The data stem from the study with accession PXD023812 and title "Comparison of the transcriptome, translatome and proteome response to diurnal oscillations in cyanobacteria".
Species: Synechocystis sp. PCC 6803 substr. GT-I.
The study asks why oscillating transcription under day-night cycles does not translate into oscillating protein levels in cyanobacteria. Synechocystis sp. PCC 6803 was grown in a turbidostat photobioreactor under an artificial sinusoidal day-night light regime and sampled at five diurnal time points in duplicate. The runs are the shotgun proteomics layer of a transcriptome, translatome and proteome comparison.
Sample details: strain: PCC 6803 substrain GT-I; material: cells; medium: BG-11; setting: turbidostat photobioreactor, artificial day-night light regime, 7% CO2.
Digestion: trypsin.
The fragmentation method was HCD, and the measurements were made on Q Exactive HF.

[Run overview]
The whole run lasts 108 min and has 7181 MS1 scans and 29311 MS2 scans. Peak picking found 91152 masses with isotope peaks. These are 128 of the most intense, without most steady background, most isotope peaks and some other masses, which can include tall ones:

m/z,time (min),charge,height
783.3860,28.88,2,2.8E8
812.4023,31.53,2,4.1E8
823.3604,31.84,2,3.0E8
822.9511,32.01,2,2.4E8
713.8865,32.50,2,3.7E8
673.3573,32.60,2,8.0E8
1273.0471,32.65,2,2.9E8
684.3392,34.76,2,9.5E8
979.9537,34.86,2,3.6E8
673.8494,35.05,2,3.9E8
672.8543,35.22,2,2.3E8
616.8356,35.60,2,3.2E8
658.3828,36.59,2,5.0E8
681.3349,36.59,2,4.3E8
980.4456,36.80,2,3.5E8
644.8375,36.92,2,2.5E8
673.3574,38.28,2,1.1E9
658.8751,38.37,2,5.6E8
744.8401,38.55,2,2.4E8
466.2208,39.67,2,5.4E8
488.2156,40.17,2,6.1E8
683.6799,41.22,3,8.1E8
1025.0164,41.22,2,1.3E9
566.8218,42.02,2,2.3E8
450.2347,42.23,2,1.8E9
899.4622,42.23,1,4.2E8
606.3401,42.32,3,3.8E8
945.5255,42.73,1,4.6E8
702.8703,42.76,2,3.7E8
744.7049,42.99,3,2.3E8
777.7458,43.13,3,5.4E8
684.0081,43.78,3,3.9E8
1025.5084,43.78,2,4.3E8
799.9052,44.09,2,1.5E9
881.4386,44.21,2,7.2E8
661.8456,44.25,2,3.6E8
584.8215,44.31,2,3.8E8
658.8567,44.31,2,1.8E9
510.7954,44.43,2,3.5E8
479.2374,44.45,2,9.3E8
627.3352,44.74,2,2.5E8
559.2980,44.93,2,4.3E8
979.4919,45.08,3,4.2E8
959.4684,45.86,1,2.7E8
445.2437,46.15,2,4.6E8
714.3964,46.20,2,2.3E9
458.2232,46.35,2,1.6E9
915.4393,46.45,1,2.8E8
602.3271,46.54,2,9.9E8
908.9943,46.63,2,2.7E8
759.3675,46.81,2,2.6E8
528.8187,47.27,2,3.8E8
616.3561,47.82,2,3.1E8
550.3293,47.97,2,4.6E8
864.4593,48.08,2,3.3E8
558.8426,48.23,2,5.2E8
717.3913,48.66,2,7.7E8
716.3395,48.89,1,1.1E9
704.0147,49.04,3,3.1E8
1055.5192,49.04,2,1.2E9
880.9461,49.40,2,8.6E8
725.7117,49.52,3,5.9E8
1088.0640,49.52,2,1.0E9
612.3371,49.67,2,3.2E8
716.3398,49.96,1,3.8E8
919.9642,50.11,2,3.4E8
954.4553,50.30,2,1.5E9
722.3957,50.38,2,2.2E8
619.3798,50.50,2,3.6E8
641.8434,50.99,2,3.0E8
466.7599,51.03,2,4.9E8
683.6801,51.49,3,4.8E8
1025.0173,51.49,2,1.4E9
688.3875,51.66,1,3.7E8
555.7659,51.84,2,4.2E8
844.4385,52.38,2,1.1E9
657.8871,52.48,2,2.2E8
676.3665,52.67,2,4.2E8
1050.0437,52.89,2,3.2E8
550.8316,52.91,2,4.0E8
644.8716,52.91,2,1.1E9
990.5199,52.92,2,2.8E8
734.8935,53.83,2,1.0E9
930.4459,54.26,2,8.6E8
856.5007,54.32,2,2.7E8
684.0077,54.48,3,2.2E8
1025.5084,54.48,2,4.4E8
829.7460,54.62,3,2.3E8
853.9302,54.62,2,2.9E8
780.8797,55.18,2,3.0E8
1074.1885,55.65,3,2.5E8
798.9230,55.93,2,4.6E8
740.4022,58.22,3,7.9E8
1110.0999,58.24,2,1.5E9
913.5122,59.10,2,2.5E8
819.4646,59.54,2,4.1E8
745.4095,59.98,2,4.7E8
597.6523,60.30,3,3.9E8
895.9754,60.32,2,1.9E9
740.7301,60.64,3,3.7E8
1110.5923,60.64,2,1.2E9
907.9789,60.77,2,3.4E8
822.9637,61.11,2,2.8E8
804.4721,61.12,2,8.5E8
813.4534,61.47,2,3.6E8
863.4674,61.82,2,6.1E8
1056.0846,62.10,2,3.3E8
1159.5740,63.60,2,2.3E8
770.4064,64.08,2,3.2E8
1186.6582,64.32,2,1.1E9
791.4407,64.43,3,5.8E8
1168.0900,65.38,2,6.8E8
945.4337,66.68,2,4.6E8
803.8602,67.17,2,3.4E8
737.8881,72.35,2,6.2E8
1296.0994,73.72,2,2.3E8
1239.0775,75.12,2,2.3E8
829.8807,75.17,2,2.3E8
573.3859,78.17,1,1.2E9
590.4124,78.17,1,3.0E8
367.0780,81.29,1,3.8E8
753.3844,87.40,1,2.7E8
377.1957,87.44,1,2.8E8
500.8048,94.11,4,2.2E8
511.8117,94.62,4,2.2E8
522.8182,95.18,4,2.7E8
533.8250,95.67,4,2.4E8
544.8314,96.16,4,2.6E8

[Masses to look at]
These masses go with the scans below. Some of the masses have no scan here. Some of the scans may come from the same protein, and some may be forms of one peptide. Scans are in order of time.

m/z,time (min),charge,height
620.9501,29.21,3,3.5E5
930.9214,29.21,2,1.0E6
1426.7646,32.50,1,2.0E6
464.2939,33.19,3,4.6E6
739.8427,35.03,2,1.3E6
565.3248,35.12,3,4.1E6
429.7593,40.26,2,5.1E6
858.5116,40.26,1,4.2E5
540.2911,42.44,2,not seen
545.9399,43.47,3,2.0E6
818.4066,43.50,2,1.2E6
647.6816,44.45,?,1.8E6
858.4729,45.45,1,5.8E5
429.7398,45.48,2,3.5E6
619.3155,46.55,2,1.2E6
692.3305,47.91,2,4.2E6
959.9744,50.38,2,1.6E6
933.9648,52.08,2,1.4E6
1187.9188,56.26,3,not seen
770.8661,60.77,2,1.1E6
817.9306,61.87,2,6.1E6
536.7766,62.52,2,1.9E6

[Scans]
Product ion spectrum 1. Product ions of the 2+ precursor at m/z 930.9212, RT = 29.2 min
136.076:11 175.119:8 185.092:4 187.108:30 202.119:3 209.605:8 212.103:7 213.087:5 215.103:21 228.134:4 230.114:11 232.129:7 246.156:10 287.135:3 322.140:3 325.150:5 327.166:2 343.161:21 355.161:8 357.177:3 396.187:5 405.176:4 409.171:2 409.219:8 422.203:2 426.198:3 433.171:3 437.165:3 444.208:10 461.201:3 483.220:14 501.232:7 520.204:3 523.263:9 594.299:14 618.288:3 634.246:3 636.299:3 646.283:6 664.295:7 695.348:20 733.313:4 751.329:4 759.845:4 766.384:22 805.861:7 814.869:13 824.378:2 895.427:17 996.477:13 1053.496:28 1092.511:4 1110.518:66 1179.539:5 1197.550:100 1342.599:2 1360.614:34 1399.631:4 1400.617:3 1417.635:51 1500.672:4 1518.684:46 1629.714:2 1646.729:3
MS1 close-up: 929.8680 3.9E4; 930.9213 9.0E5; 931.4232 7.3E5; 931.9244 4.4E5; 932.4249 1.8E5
Rank 1: DVQTGYSGGTEATANYAR
Assignment confidence: near certain, 99%
From: Peptide methionine sulfoxide reductase MsrA 2 (msrA2, P72800)
Ion assignments:
* 175.12 = y1
* 246.16 = y2
* 409.22 = y3
* 523.26 = y4
* 594.30 = y5
* 695.35 = y6
* 766.38 = y7
* 895.43 = y8
* 996.48 = y9
* 1053.50 = y10
* 1110.52 = y11
* 1197.55 = y12
* 1360.61 = y13
* 1417.64 = y14
* 1518.68 = y15
* 759.85 = y15^2
* 1646.73 = y16
* 215.10 = b2
* 343.16 = b3
* 444.21 = b4
* 501.23 = b5
* 664.30 = b6
* 751.33 = b7
* 1092.51 = y11-H2O
* 1179.54 = y12-H2O
* 1342.60 = y13-H2O
* 1399.63 = y14-H2O
* 1400.62 = y14-NH3
* 1500.67 = y15-H2O
* 1629.71 = y16-NH3
* 814.87 = y16-H2O^2
* 325.15 = b3-H2O
* 426.20 = b4-H2O
* 483.22 = b5-H2O
* 646.28 = b6-H2O
* 733.31 = b7-H2O
* 187.11 = a2
* 636.30 = a6
* 202.12 = internal QT-CO
* 212.10 = internal QT-H2O
* 228.13 = internal VQ
* 230.11 = internal QT
* 287.14 = internal QTG
* 322.14 = internal TGY
* 409.17 = internal TGYS
* 136.08 = immonium Y

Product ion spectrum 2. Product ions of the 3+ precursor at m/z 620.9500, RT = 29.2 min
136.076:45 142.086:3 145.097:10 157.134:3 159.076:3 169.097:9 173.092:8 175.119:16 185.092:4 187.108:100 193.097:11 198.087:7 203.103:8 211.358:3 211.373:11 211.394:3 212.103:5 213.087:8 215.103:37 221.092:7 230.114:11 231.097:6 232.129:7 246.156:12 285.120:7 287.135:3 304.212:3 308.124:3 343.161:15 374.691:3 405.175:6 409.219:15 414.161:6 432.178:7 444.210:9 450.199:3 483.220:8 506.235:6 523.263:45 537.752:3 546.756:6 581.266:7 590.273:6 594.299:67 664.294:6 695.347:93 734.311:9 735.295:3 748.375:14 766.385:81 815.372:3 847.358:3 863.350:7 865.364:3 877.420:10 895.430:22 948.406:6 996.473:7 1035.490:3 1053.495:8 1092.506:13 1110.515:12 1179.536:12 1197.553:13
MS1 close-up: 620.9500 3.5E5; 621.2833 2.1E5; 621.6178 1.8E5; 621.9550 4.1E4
The same neutral mass as scan 1, at another charge and at about the same time. Recurring here: that scan's y5, y6, y7, y8, y9, y10, y11 and y12.
Rank 1: DVQTGYSGGTEATANYAR
Assignment confidence: near certain, 99%
From: Peptide methionine sulfoxide reductase MsrA 2 (msrA2, P72800)
Ion assignments:
* 175.12 = y1
* 246.16 = y2
* 409.22 = y3
* 523.26 = y4
* 594.30 = y5
* 695.35 = y6
* 766.39 = y7
* 895.43 = y8
* 996.47 = y9
* 1053.50 = y10
* 1110.52 = y11
* 1197.55 = y12
* 215.10 = b2
* 343.16 = b3
* 444.21 = b4
* 664.29 = b6
* 865.36 = b9
* 506.24 = y4-NH3
* 748.38 = y7-H2O
* 374.69 = y7-H2O^2
* 877.42 = y8-H2O
* 1035.49 = y10-H2O
* 1092.51 = y11-H2O
* 546.76 = y11-H2O^2
* 1179.54 = y12-H2O
* 590.27 = y12-H2O^2
* 483.22 = b5-H2O
* 847.36 = b9-H2O
* 948.41 = b10-H2O
* 187.11 = a2
* 145.10 = internal AT-CO
* 159.08 = internal TG
* 173.09 = internal AT
* 193.10 = internal GY-CO
* 203.10 = internal TE-CO
* 212.10 = internal QT-H2O
* 213.09 = internal TE-H2O
* 221.09 = internal GY
* 230.11 = internal QT
* 231.10 = internal TE
* 287.14 = internal QTG
* 308.12 = internal GYS
* 450.20 = internal QTGY
* 136.08 = immonium Y

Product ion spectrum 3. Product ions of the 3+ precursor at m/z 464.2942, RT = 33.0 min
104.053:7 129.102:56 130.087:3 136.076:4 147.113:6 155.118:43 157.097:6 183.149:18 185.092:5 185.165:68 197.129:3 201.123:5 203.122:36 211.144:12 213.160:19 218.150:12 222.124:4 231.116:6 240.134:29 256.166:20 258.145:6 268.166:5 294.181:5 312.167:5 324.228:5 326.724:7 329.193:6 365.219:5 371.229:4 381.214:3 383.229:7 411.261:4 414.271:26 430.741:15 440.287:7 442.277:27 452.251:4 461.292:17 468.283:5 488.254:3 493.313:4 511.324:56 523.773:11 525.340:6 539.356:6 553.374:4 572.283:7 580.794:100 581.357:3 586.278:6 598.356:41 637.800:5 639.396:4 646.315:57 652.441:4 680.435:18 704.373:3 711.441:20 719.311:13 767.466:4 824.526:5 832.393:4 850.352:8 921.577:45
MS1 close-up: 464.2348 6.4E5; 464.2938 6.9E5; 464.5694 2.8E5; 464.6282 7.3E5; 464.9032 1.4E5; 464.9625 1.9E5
Rank 1: LVEKPILSPPVAK
Assignment confidence: near certain, 99%
From: Ribonuclease E (rne, P72656)
Ion assignments:
* 147.11 = y1
* 218.15 = y2
* 414.27 = y4
* 511.32 = y5
* 256.17 = y5^2
* 598.36 = y6
* 711.44 = y7
* 824.53 = y8
* 921.58 = y9
* 461.29 = y9^2
* 525.34 = y10^2
* 639.40 = y12^2
* 213.16 = b2
* 680.44 = b6
* 129.10 = y1-H2O
* 130.09 = y1-NH3
* 201.12 = y2-NH3
* 185.17 = a2
* 652.44 = a6
* 268.17 = internal PVA
* 294.18 = internal PPV
* 324.23 = internal PIL
* 365.22 = internal PPVA
* 381.21 = internal SPPV
* 411.26 = internal PILS
* 468.28 = internal EKPI

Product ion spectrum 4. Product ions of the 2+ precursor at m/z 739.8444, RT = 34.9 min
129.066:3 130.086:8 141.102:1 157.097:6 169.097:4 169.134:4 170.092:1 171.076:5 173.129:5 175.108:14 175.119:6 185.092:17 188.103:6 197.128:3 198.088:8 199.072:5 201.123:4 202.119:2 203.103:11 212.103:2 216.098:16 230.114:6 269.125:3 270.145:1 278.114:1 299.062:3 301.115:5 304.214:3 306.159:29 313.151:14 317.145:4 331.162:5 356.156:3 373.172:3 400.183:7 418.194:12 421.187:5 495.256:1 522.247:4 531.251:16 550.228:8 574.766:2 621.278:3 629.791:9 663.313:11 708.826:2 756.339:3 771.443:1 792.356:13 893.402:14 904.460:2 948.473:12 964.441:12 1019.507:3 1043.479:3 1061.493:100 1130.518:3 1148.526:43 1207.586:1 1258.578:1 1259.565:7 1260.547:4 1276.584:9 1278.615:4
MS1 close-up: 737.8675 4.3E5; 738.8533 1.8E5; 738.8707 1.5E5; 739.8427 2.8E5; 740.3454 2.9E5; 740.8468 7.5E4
Rank 1: TTQSPATEIEDMR
Assignment confidence: near certain, 99%
From: Sll1528 protein (sll1528, P74358)
Ion assignments:
* 175.12 = y1
* 306.16 = y2
* 421.19 = y3
* 550.23 = y4
* 663.31 = y5
* 792.36 = y6
* 893.40 = y7
* 964.44 = y8
* 1061.49 = y9
* 531.25 = y9^2
* 1148.53 = y10
* 574.77 = y10^2
* 1276.58 = y11
* 203.10 = b2
* 331.16 = b3
* 418.19 = b4
* 1043.48 = y9-H2O
* 522.25 = y9-H2O^2
* 1130.52 = y10-H2O
* 1258.58 = y11-H2O
* 1259.57 = y11-NH3
* 629.79 = y11-H2O^2
* 185.09 = b2-H2O
* 313.15 = b3-H2O
* 400.18 = b4-H2O
* 175.11 = a2
* 141.10 = internal PA-CO
* 169.10 = internal PA
* 188.10 = internal QS-CO
* 198.09 = internal QS-H2O
* 202.12 = internal TQ-CO
* 212.10 = internal TQ-H2O
* 216.10 = internal QS
* 230.11 = internal TQ
* 270.15 = internal PAT
* 317.15 = internal TQS

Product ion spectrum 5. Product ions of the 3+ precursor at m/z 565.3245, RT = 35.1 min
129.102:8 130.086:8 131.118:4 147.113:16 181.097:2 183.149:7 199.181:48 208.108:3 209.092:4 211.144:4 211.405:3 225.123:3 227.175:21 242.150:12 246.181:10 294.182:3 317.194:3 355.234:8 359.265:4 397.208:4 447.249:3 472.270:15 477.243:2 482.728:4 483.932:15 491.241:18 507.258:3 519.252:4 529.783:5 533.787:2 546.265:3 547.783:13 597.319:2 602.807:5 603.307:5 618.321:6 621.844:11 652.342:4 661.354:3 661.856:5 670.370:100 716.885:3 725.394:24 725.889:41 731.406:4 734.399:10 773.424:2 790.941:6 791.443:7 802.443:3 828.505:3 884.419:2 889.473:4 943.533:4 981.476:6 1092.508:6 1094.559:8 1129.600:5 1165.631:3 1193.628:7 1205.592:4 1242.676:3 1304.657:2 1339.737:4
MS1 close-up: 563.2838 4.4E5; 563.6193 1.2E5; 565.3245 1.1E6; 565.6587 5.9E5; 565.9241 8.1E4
Rank 1: ILQPLADDRNAQLVK
Assignment confidence: near certain, 99%
From: Sll1528 protein (sll1528, P74358)
Ion assignments:
* 147.11 = y1
* 246.18 = y2
* 359.27 = y3
* 828.51 = y7
* 943.53 = y8
* 472.27 = y8^2
* 529.78 = y9^2
* 1129.60 = y10
* 1242.68 = y11
* 621.84 = y11^2
* 1339.74 = y12
* 670.37 = y12^2
* 447.25 = y12^3
* 734.40 = y13^2
* 790.94 = y14^2
* 227.18 = b2
* 355.23 = b3
* 129.10 = y1-H2O
* 130.09 = y1-NH3
* 661.86 = y12-NH3^2
* 725.39 = y13-H2O^2
* 725.89 = y13-NH3^2
* 199.18 = a2
* 183.15 = internal PL-CO
* 211.14 = internal PL
* 242.15 = internal LQ
* 397.21 = internal PLAD
* 791.44 = y14^2 iso1

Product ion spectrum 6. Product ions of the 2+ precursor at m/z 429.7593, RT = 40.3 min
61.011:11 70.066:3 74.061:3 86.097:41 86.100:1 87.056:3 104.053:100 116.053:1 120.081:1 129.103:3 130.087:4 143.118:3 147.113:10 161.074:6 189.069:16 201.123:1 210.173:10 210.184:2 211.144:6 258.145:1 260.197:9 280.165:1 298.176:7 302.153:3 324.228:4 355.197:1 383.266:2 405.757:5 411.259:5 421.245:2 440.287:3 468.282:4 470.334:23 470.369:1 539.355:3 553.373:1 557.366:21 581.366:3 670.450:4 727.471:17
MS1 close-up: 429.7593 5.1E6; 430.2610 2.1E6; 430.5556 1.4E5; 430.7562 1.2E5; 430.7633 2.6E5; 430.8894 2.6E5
Rank 1: MGISPLIK
Assignment confidence: near certain, 99%
From: Ribonuclease E (rne, P72656)
Ion assignments:
* 147.11 = y1
* 260.20 = y2
* 470.33 = y4
* 557.37 = y5
* 670.45 = y6
* 727.47 = y7
* 189.07 = b2
* 302.15 = b3
* 129.10 = y1-H2O
* 130.09 = y1-NH3
* 539.36 = y5-H2O
* 161.07 = a2
* 421.25 = precursor-NH3^2
* 201.12 = internal IS
* 211.14 = internal PL
* 258.15 = internal GIS
* 280.17 = internal ISP-H2O
* 298.18 = internal ISP
* 324.23 = internal PLI
* 355.20 = internal GISP
* 411.26 = internal ISPL
* 70.07 = immonium P
* 86.10 = immonium L/I
* 104.05 = immonium M

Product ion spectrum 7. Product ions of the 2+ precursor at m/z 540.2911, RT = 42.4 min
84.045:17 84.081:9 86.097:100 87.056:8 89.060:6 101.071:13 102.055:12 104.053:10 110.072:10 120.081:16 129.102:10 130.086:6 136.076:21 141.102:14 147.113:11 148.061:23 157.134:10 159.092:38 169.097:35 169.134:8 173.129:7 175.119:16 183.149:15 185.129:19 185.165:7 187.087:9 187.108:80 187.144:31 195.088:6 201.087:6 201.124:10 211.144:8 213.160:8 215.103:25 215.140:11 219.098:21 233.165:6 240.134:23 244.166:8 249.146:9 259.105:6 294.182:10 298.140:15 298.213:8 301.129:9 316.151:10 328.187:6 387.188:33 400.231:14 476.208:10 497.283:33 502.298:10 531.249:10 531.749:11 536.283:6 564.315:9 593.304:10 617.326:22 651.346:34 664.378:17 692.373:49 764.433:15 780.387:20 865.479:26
Rank 1: DVTLSGNVFK
Assignment confidence: near certain, 99%
From: Metalloprotease slr0863 (slr0863, P73754)
Ion assignments:
* 147.11 = y1
* 294.18 = y2
* 564.32 = y5
* 651.35 = y6
* 764.43 = y7
* 865.48 = y8
* 215.10 = b2
* 316.15 = b3
* 129.10 = y1-H2O
* 130.09 = y1-NH3
* 298.14 = b3-H2O
* 187.11 = a2
* 259.11 = internal SGN
* 84.08 = immonium K-NH3
* 86.10 = immonium L/I
* 87.06 = immonium N
* 120.08 = immonium F
Looks chimeric with: HGLLDGVPAAE/2 at m/z 539.78, with y1 148.06, b2 195.09, y2 219.10, y4 387.19, b5 536.28, b6 593.30, b7 692.37

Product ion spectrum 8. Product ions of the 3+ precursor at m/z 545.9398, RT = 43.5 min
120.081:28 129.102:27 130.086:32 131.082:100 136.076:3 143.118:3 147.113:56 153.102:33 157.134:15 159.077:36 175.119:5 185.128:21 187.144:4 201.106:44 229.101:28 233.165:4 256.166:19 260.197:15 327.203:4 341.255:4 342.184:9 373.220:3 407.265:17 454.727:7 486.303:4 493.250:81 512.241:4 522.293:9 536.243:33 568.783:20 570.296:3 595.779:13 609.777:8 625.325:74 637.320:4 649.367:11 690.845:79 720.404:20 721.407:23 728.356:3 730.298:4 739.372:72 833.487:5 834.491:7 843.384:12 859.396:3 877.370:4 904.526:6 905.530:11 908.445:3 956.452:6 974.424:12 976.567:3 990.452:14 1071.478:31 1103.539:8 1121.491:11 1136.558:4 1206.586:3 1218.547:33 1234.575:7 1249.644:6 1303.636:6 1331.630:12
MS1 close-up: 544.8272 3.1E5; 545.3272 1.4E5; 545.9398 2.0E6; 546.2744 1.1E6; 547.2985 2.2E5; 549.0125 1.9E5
Rank 1: SAPMLLDRDDDFIK
Assignment confidence: near certain, 99%
From: Ribonuclease E (rne, P72656)
Ion assignments:
* 147.11 = y1
* 260.20 = y2
* 407.27 = y3
* 522.29 = y4
* 637.32 = y5
* 908.45 = y7
* 454.73 = y7^2
* 512.24 = y8^2
* 1136.56 = y9
* 568.78 = y9^2
* 1249.64 = y10
* 625.33 = y10^2
* 690.85 = y11^2
* 739.37 = y12^2
* 493.25 = y12^3
* 159.08 = b2
* 129.10 = y1-H2O
* 130.09 = y1-NH3
* 131.08 = a2
* 201.11 = internal PM-CO
* 229.10 = internal PM
* 342.18 = internal PML
* 570.30 = internal PMLLD
* 120.08 = immonium F
Looks chimeric with: LAAIAYITPR/2 at m/z 544.83, with y1 175.12, b2 185.13, b3 256.17, y3 373.22, y4 486.30, y5 649.37, y6 720.40, y7 833.49, y8 904.53

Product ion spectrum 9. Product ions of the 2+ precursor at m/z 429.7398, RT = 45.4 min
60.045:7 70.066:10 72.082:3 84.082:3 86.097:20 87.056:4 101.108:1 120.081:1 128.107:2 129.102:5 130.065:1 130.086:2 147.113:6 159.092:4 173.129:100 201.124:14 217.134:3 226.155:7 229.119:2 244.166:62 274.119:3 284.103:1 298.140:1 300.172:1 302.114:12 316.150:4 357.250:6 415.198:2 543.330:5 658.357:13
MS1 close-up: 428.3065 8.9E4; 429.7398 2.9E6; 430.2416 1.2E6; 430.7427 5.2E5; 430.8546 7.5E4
Rank 1: SLDWLPK
Assignment confidence: near certain, 99%
From: Sll1528 protein (sll1528, P74358)
Ion assignments:
* 147.11 = y1
* 244.17 = y2
* 357.25 = y3
* 543.33 = y4
* 658.36 = y5
* 201.12 = b2
* 316.15 = b3
* 129.10 = y1-H2O
* 130.09 = y1-NH3
* 226.16 = y2-H2O
* 298.14 = b3-H2O
* 60.05 = a1
* 173.13 = a2
* 229.12 = internal LD
* 274.12 = internal DW-CO
* 300.17 = internal WL
* 302.11 = internal DW
* 415.20 = internal LDW
* 70.07 = immonium P
* 84.08 = immonium K-NH3
* 86.10 = immonium L/I
* 101.11 = immonium K
* 159.09 = immonium W

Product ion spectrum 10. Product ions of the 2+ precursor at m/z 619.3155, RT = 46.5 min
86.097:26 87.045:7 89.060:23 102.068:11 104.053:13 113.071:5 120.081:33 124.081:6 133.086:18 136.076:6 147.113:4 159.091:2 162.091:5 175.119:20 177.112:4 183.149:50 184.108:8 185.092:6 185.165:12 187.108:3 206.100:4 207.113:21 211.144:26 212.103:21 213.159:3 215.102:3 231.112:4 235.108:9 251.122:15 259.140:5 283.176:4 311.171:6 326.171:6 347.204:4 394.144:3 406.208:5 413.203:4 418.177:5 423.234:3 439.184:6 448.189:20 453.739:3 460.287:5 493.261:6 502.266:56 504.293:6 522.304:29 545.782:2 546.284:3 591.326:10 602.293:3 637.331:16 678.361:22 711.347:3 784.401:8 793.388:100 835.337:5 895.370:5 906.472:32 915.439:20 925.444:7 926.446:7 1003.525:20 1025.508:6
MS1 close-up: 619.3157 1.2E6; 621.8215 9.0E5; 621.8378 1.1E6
Rank 1: FSPLN[Deamidated]SMLTAR
Assignment confidence: near certain, 99%
From: Sll1528 protein (sll1528, P74358)
Ion assignments:
* 175.12 = y1
* 347.20 = y3
* 460.29 = y4
* 591.33 = y5
* 678.36 = y6
* 793.39 = y7
* 906.47 = y8
* 453.74 = y8^2
* 1003.53 = y9
* 502.27 = y9^2
* 545.78 = y10^2
* 235.11 = b2
* 493.26 = y9-H2O^2
* 207.11 = a2
* 183.15 = internal PL-CO
* 185.09 = internal SP
* 211.14 = internal PL
* 326.17 = internal PLN[Deamidated]
* 413.20 = internal SPLN[Deamidated]
* 86.10 = immonium L/I
* 104.05 = immonium M
* 120.08 = immonium F

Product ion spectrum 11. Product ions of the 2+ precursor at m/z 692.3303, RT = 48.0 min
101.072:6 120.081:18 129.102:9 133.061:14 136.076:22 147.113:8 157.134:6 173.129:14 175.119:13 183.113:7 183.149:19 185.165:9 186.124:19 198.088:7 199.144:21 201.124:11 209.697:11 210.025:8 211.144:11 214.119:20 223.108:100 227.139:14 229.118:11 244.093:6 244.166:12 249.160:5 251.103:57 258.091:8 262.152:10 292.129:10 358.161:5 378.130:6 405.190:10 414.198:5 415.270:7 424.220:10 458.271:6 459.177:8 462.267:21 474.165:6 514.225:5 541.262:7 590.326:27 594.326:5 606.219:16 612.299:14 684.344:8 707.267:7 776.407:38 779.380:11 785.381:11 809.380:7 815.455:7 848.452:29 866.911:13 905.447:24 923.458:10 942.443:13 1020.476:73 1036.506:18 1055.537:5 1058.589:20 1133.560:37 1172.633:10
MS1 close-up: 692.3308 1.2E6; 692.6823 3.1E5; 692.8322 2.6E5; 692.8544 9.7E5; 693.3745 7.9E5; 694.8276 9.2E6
Rank 1: SYIDEWQSLSR
Assignment confidence: near certain, 99%
From: Sll1528 protein (sll1528, P74358)
Ion assignments:
* 175.12 = y1
* 262.15 = y2
* 462.27 = y4
* 590.33 = y5
* 776.41 = y6
* 905.45 = y7
* 1020.48 = y8
* 1133.56 = y9
* 251.10 = b2
* 223.11 = a2
* 173.13 = internal SL-CO
* 183.11 = internal SL-H2O
* 201.12 = internal SL
* 229.12 = internal ID
* 358.16 = internal IDE
* 101.07 = immonium Q
* 136.08 = immonium Y

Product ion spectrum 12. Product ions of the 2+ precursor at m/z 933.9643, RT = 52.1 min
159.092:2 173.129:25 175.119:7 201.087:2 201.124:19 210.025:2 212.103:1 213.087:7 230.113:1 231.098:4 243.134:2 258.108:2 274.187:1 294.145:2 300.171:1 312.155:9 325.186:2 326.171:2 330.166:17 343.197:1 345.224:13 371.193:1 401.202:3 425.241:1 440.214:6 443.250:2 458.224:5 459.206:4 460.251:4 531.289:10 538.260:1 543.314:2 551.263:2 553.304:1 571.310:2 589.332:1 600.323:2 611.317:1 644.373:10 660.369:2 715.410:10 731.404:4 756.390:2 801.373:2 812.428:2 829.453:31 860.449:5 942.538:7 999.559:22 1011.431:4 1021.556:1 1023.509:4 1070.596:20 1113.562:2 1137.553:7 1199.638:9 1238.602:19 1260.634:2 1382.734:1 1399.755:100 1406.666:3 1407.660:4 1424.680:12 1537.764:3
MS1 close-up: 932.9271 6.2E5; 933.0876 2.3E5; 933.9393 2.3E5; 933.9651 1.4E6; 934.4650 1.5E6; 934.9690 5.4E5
Rank 1: ETVLWTNYEAATEIAR
Assignment confidence: near certain, 99%
From: Ribonuclease E (rne, P72656)
Ion assignments:
* 175.12 = y1
* 589.33 = y5
* 660.37 = y6
* 731.40 = y7
* 860.45 = y8
* 1023.51 = y9
* 1137.55 = y10
* 1238.60 = y11
* 1424.68 = y12
* 1537.76 = y13
* 231.10 = b2
* 330.17 = b3
* 443.25 = b4
* 1406.67 = y12-H2O
* 1407.66 = y12-NH3
* 213.09 = b2-H2O
* 312.16 = b3-H2O
* 425.24 = b4-H2O
* 611.32 = b5-H2O
* 159.09 = immonium W

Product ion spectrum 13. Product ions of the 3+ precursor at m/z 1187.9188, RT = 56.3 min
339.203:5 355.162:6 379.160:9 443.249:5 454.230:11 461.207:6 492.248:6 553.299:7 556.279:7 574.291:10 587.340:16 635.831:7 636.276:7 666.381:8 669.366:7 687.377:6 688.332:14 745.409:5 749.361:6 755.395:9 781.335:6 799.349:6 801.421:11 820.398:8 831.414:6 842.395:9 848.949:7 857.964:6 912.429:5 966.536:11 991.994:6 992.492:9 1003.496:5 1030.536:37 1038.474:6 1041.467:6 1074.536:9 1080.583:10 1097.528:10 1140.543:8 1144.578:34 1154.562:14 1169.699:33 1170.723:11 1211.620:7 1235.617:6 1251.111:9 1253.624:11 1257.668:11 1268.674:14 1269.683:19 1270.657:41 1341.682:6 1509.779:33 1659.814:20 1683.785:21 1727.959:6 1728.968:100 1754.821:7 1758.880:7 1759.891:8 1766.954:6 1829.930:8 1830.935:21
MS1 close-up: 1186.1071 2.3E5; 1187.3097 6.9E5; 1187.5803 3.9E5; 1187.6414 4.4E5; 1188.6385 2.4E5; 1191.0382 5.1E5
Rank 1: EETVEPEQVVLPQLDDETPAAPVAEESAPIETK picked at isotope +1
Assignment confidence: very likely, 90%
From: Ribonuclease E (rne, P72656)
Ion assignments:
* 587.34 = y5
* 745.41 = y7
* 1003.50 = y9
* 1074.54 = y10
* 1270.66 = y12
* 635.83 = y12^2
* 1341.68 = y13
* 1509.78 = y15
* 755.40 = y15^2
* 1154.56 = y22^2
* 1144.58 = y32^3
* 1041.47 = b9
* 1140.54 = b10
* 1253.62 = b11
* 1097.53 = y21-NH3^2
* 1235.62 = b11-H2O
* 339.20 = internal LPQ
* 355.16 = internal PEQ
* 454.23 = internal PEQV
* 553.30 = internal PEQVV
* 666.38 = internal PEQVVL

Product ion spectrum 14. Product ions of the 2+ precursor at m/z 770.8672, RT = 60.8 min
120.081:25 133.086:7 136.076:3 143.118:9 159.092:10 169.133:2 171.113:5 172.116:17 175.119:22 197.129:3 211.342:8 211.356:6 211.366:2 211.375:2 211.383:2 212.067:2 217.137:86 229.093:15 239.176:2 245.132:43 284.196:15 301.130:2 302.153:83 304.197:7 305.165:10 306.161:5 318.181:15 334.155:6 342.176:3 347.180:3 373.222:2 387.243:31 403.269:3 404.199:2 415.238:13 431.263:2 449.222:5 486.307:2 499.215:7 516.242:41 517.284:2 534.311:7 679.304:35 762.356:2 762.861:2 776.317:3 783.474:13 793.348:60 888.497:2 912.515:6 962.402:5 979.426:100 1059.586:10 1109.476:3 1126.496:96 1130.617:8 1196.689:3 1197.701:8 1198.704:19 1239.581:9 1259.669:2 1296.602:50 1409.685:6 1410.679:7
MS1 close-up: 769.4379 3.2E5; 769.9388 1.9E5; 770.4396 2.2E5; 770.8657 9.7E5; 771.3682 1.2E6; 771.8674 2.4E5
Rank 1: MLGLFWNYPDER
Assignment confidence: near certain, 99%
From: Sll1528 protein (sll1528, P74358)
Ion assignments:
* 175.12 = y1
* 516.24 = y4
* 679.30 = y5
* 793.35 = y6
* 979.43 = y7
* 1126.50 = y8
* 1239.58 = y9
* 1296.60 = y10
* 1409.69 = y11
* 245.13 = b2
* 302.15 = b3
* 415.24 = b4
* 499.22 = y4-NH3
* 776.32 = y6-NH3
* 962.40 = y7-NH3
* 1109.48 = y8-NH3
* 217.14 = a2
* 387.24 = a4
* 762.36 = precursor-NH3^2
* 143.12 = internal LG-CO
* 171.11 = internal LG
* 284.20 = internal LGL
* 301.13 = internal WN
* 306.16 = internal FW-CO
* 318.18 = internal GLF
* 334.16 = internal FW
* 431.26 = internal LGLF
* 120.08 = immonium F
* 136.08 = immonium Y
* 159.09 = immonium W
* 762.86 = precursor-NH3^2 iso1
* 1410.68 = y11 iso1

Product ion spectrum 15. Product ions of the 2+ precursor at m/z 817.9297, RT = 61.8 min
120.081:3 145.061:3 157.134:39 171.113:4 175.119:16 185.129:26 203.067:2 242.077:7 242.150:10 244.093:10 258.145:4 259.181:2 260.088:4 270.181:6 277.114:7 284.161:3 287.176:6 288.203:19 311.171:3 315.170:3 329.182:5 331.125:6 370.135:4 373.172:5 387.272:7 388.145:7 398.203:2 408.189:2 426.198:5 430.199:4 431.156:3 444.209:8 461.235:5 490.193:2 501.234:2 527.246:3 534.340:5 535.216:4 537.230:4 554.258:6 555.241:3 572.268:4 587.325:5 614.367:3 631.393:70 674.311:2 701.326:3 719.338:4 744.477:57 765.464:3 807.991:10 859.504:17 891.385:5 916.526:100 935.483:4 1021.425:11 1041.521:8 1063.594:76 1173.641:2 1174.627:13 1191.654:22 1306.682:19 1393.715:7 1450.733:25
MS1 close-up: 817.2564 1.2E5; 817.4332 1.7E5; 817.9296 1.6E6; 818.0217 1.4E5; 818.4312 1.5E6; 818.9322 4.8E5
Rank 1: ALGSDQFGDLPFVLR
Assignment confidence: near certain, 99%
From: Sll1528 protein (sll1528, P74358)
Ion assignments:
* 175.12 = y1
* 288.20 = y2
* 387.27 = y3
* 534.34 = y4
* 631.39 = y5
* 744.48 = y6
* 859.50 = y7
* 916.53 = y8
* 1063.59 = y9
* 1191.65 = y10
* 1306.68 = y11
* 1393.72 = y12
* 1450.73 = y13
* 185.13 = b2
* 242.15 = b3
* 329.18 = b4
* 444.21 = b5
* 572.27 = b6
* 719.34 = b7
* 891.39 = b9
* 614.37 = y5-NH3
* 1173.64 = y10-H2O
* 1174.63 = y10-NH3
* 587.33 = y10-H2O^2
* 311.17 = b4-H2O
* 426.20 = b5-H2O
* 554.26 = b6-H2O
* 555.24 = b6-NH3
* 701.33 = b7-H2O
* 157.13 = a2
* 145.06 = internal GS
* 171.11 = internal LG
* 203.07 = internal SD
* 242.08 = internal GSD-H2O
* 244.09 = internal DQ
* 258.15 = internal LGS
* 260.09 = internal GSD
* 331.13 = internal SDQ
* 373.17 = internal LGSD
* 388.15 = internal GSDQ
* 120.08 = immonium F

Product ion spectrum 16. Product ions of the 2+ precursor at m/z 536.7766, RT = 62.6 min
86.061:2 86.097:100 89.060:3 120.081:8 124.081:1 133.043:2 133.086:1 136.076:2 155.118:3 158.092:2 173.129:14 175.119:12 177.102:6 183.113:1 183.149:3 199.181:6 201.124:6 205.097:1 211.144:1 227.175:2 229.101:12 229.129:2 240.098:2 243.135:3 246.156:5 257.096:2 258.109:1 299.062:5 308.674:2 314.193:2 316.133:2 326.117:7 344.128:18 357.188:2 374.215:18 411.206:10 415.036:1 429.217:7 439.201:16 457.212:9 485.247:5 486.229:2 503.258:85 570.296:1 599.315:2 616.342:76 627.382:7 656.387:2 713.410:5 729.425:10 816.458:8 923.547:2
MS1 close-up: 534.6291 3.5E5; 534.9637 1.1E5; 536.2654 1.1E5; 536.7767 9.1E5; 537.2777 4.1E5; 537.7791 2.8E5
Rank 1: C[Pyro-carbamidomethyl]LSLIEQAR
Assignment confidence: likely, 75%
From: Sll1528 protein (sll1528, P74358), if the peptide is right
Ion assignments:
* 175.12 = y1
* 246.16 = y2
* 374.22 = y3
* 503.26 = y4
* 616.34 = y5
* 308.67 = y5^2
* 729.43 = y6
* 816.46 = y7
* 257.10 = b2
* 344.13 = b3
* 457.21 = b4
* 570.30 = b5
* 158.09 = y1-NH3
* 229.13 = y2-NH3
* 357.19 = y3-NH3
* 485.25 = y4-H2O
* 486.23 = y4-NH3
* 599.32 = y5-NH3
* 326.12 = b3-H2O
* 439.20 = b4-H2O
* 229.10 = a2
* 316.13 = a3
* 429.22 = a4
* 173.13 = internal LS-CO
* 183.11 = internal LS-H2O
* 199.18 = internal LI-CO
* 201.12 = internal LS
* 227.18 = internal LI
* 240.10 = internal EQ-H2O
* 243.14 = internal IE
* 258.11 = internal EQ
* 86.10 = immonium L/I

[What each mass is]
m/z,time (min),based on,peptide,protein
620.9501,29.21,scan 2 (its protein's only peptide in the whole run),DVQTGYSGGTEATANYAR,msrA2 (rests on one peptide)
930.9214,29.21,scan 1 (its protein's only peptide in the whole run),DVQTGYSGGTEATANYAR,msrA2 (rests on one peptide)
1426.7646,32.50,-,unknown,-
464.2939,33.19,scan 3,LVEKPILSPPVAK,rne
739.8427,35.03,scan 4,TTQSPATEIEDMR,Sll1528 protein (P74358)
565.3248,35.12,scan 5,ILQPLADDRNAQLVK,Sll1528 protein (P74358)
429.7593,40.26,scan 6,MGISPLIK,rne
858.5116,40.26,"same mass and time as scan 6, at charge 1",MGISPLIK,rne
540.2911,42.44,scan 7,DVTLSGNVFK,slr0863
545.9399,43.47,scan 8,SAPMLLDRDDDFIK,rne
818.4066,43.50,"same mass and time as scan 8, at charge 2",SAPMLLDRDDDFIK,rne
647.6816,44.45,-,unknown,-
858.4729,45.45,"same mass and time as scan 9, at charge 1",SLDWLPK,Sll1528 protein (P74358)
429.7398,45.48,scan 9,SLDWLPK,Sll1528 protein (P74358)
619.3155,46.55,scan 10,FSPLN[Deamidated]SMLTAR,Sll1528 protein (P74358)
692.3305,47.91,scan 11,SYIDEWQSLSR,Sll1528 protein (P74358)
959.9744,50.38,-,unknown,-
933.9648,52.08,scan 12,ETVLWTNYEAATEIAR,rne
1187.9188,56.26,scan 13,EETVEPEQVVLPQLDDETPAAPVAEESAPIETK picked at isotope +1,rne
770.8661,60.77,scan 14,MLGLFWNYPDER,Sll1528 protein (P74358)
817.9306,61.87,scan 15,ALGSDQFGDLPFVLR,Sll1528 protein (P74358)
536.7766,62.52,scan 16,C[Pyro-carbamidomethyl]LSLIEQAR (uncertain),"Sll1528 protein (P74358), if the peptide is right"

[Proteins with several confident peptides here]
- Scans 3, 6, 8, 12 and 13: 5 peptides of Ribonuclease E (rne, P72656). These scans cover residues 193-206, 310-325, 431-443, 550-557 and 629-661 of its 674 residues.
- Scans 4, 5, 9, 10, 11, 14 and 15: 7 peptides of Sll1528 protein (sll1528, P74358). These scans cover residues 170-180, 448-462, 547-561, 824-848, 928-934 and 938-948 of its 996 residues. Scan 16 may belong here too.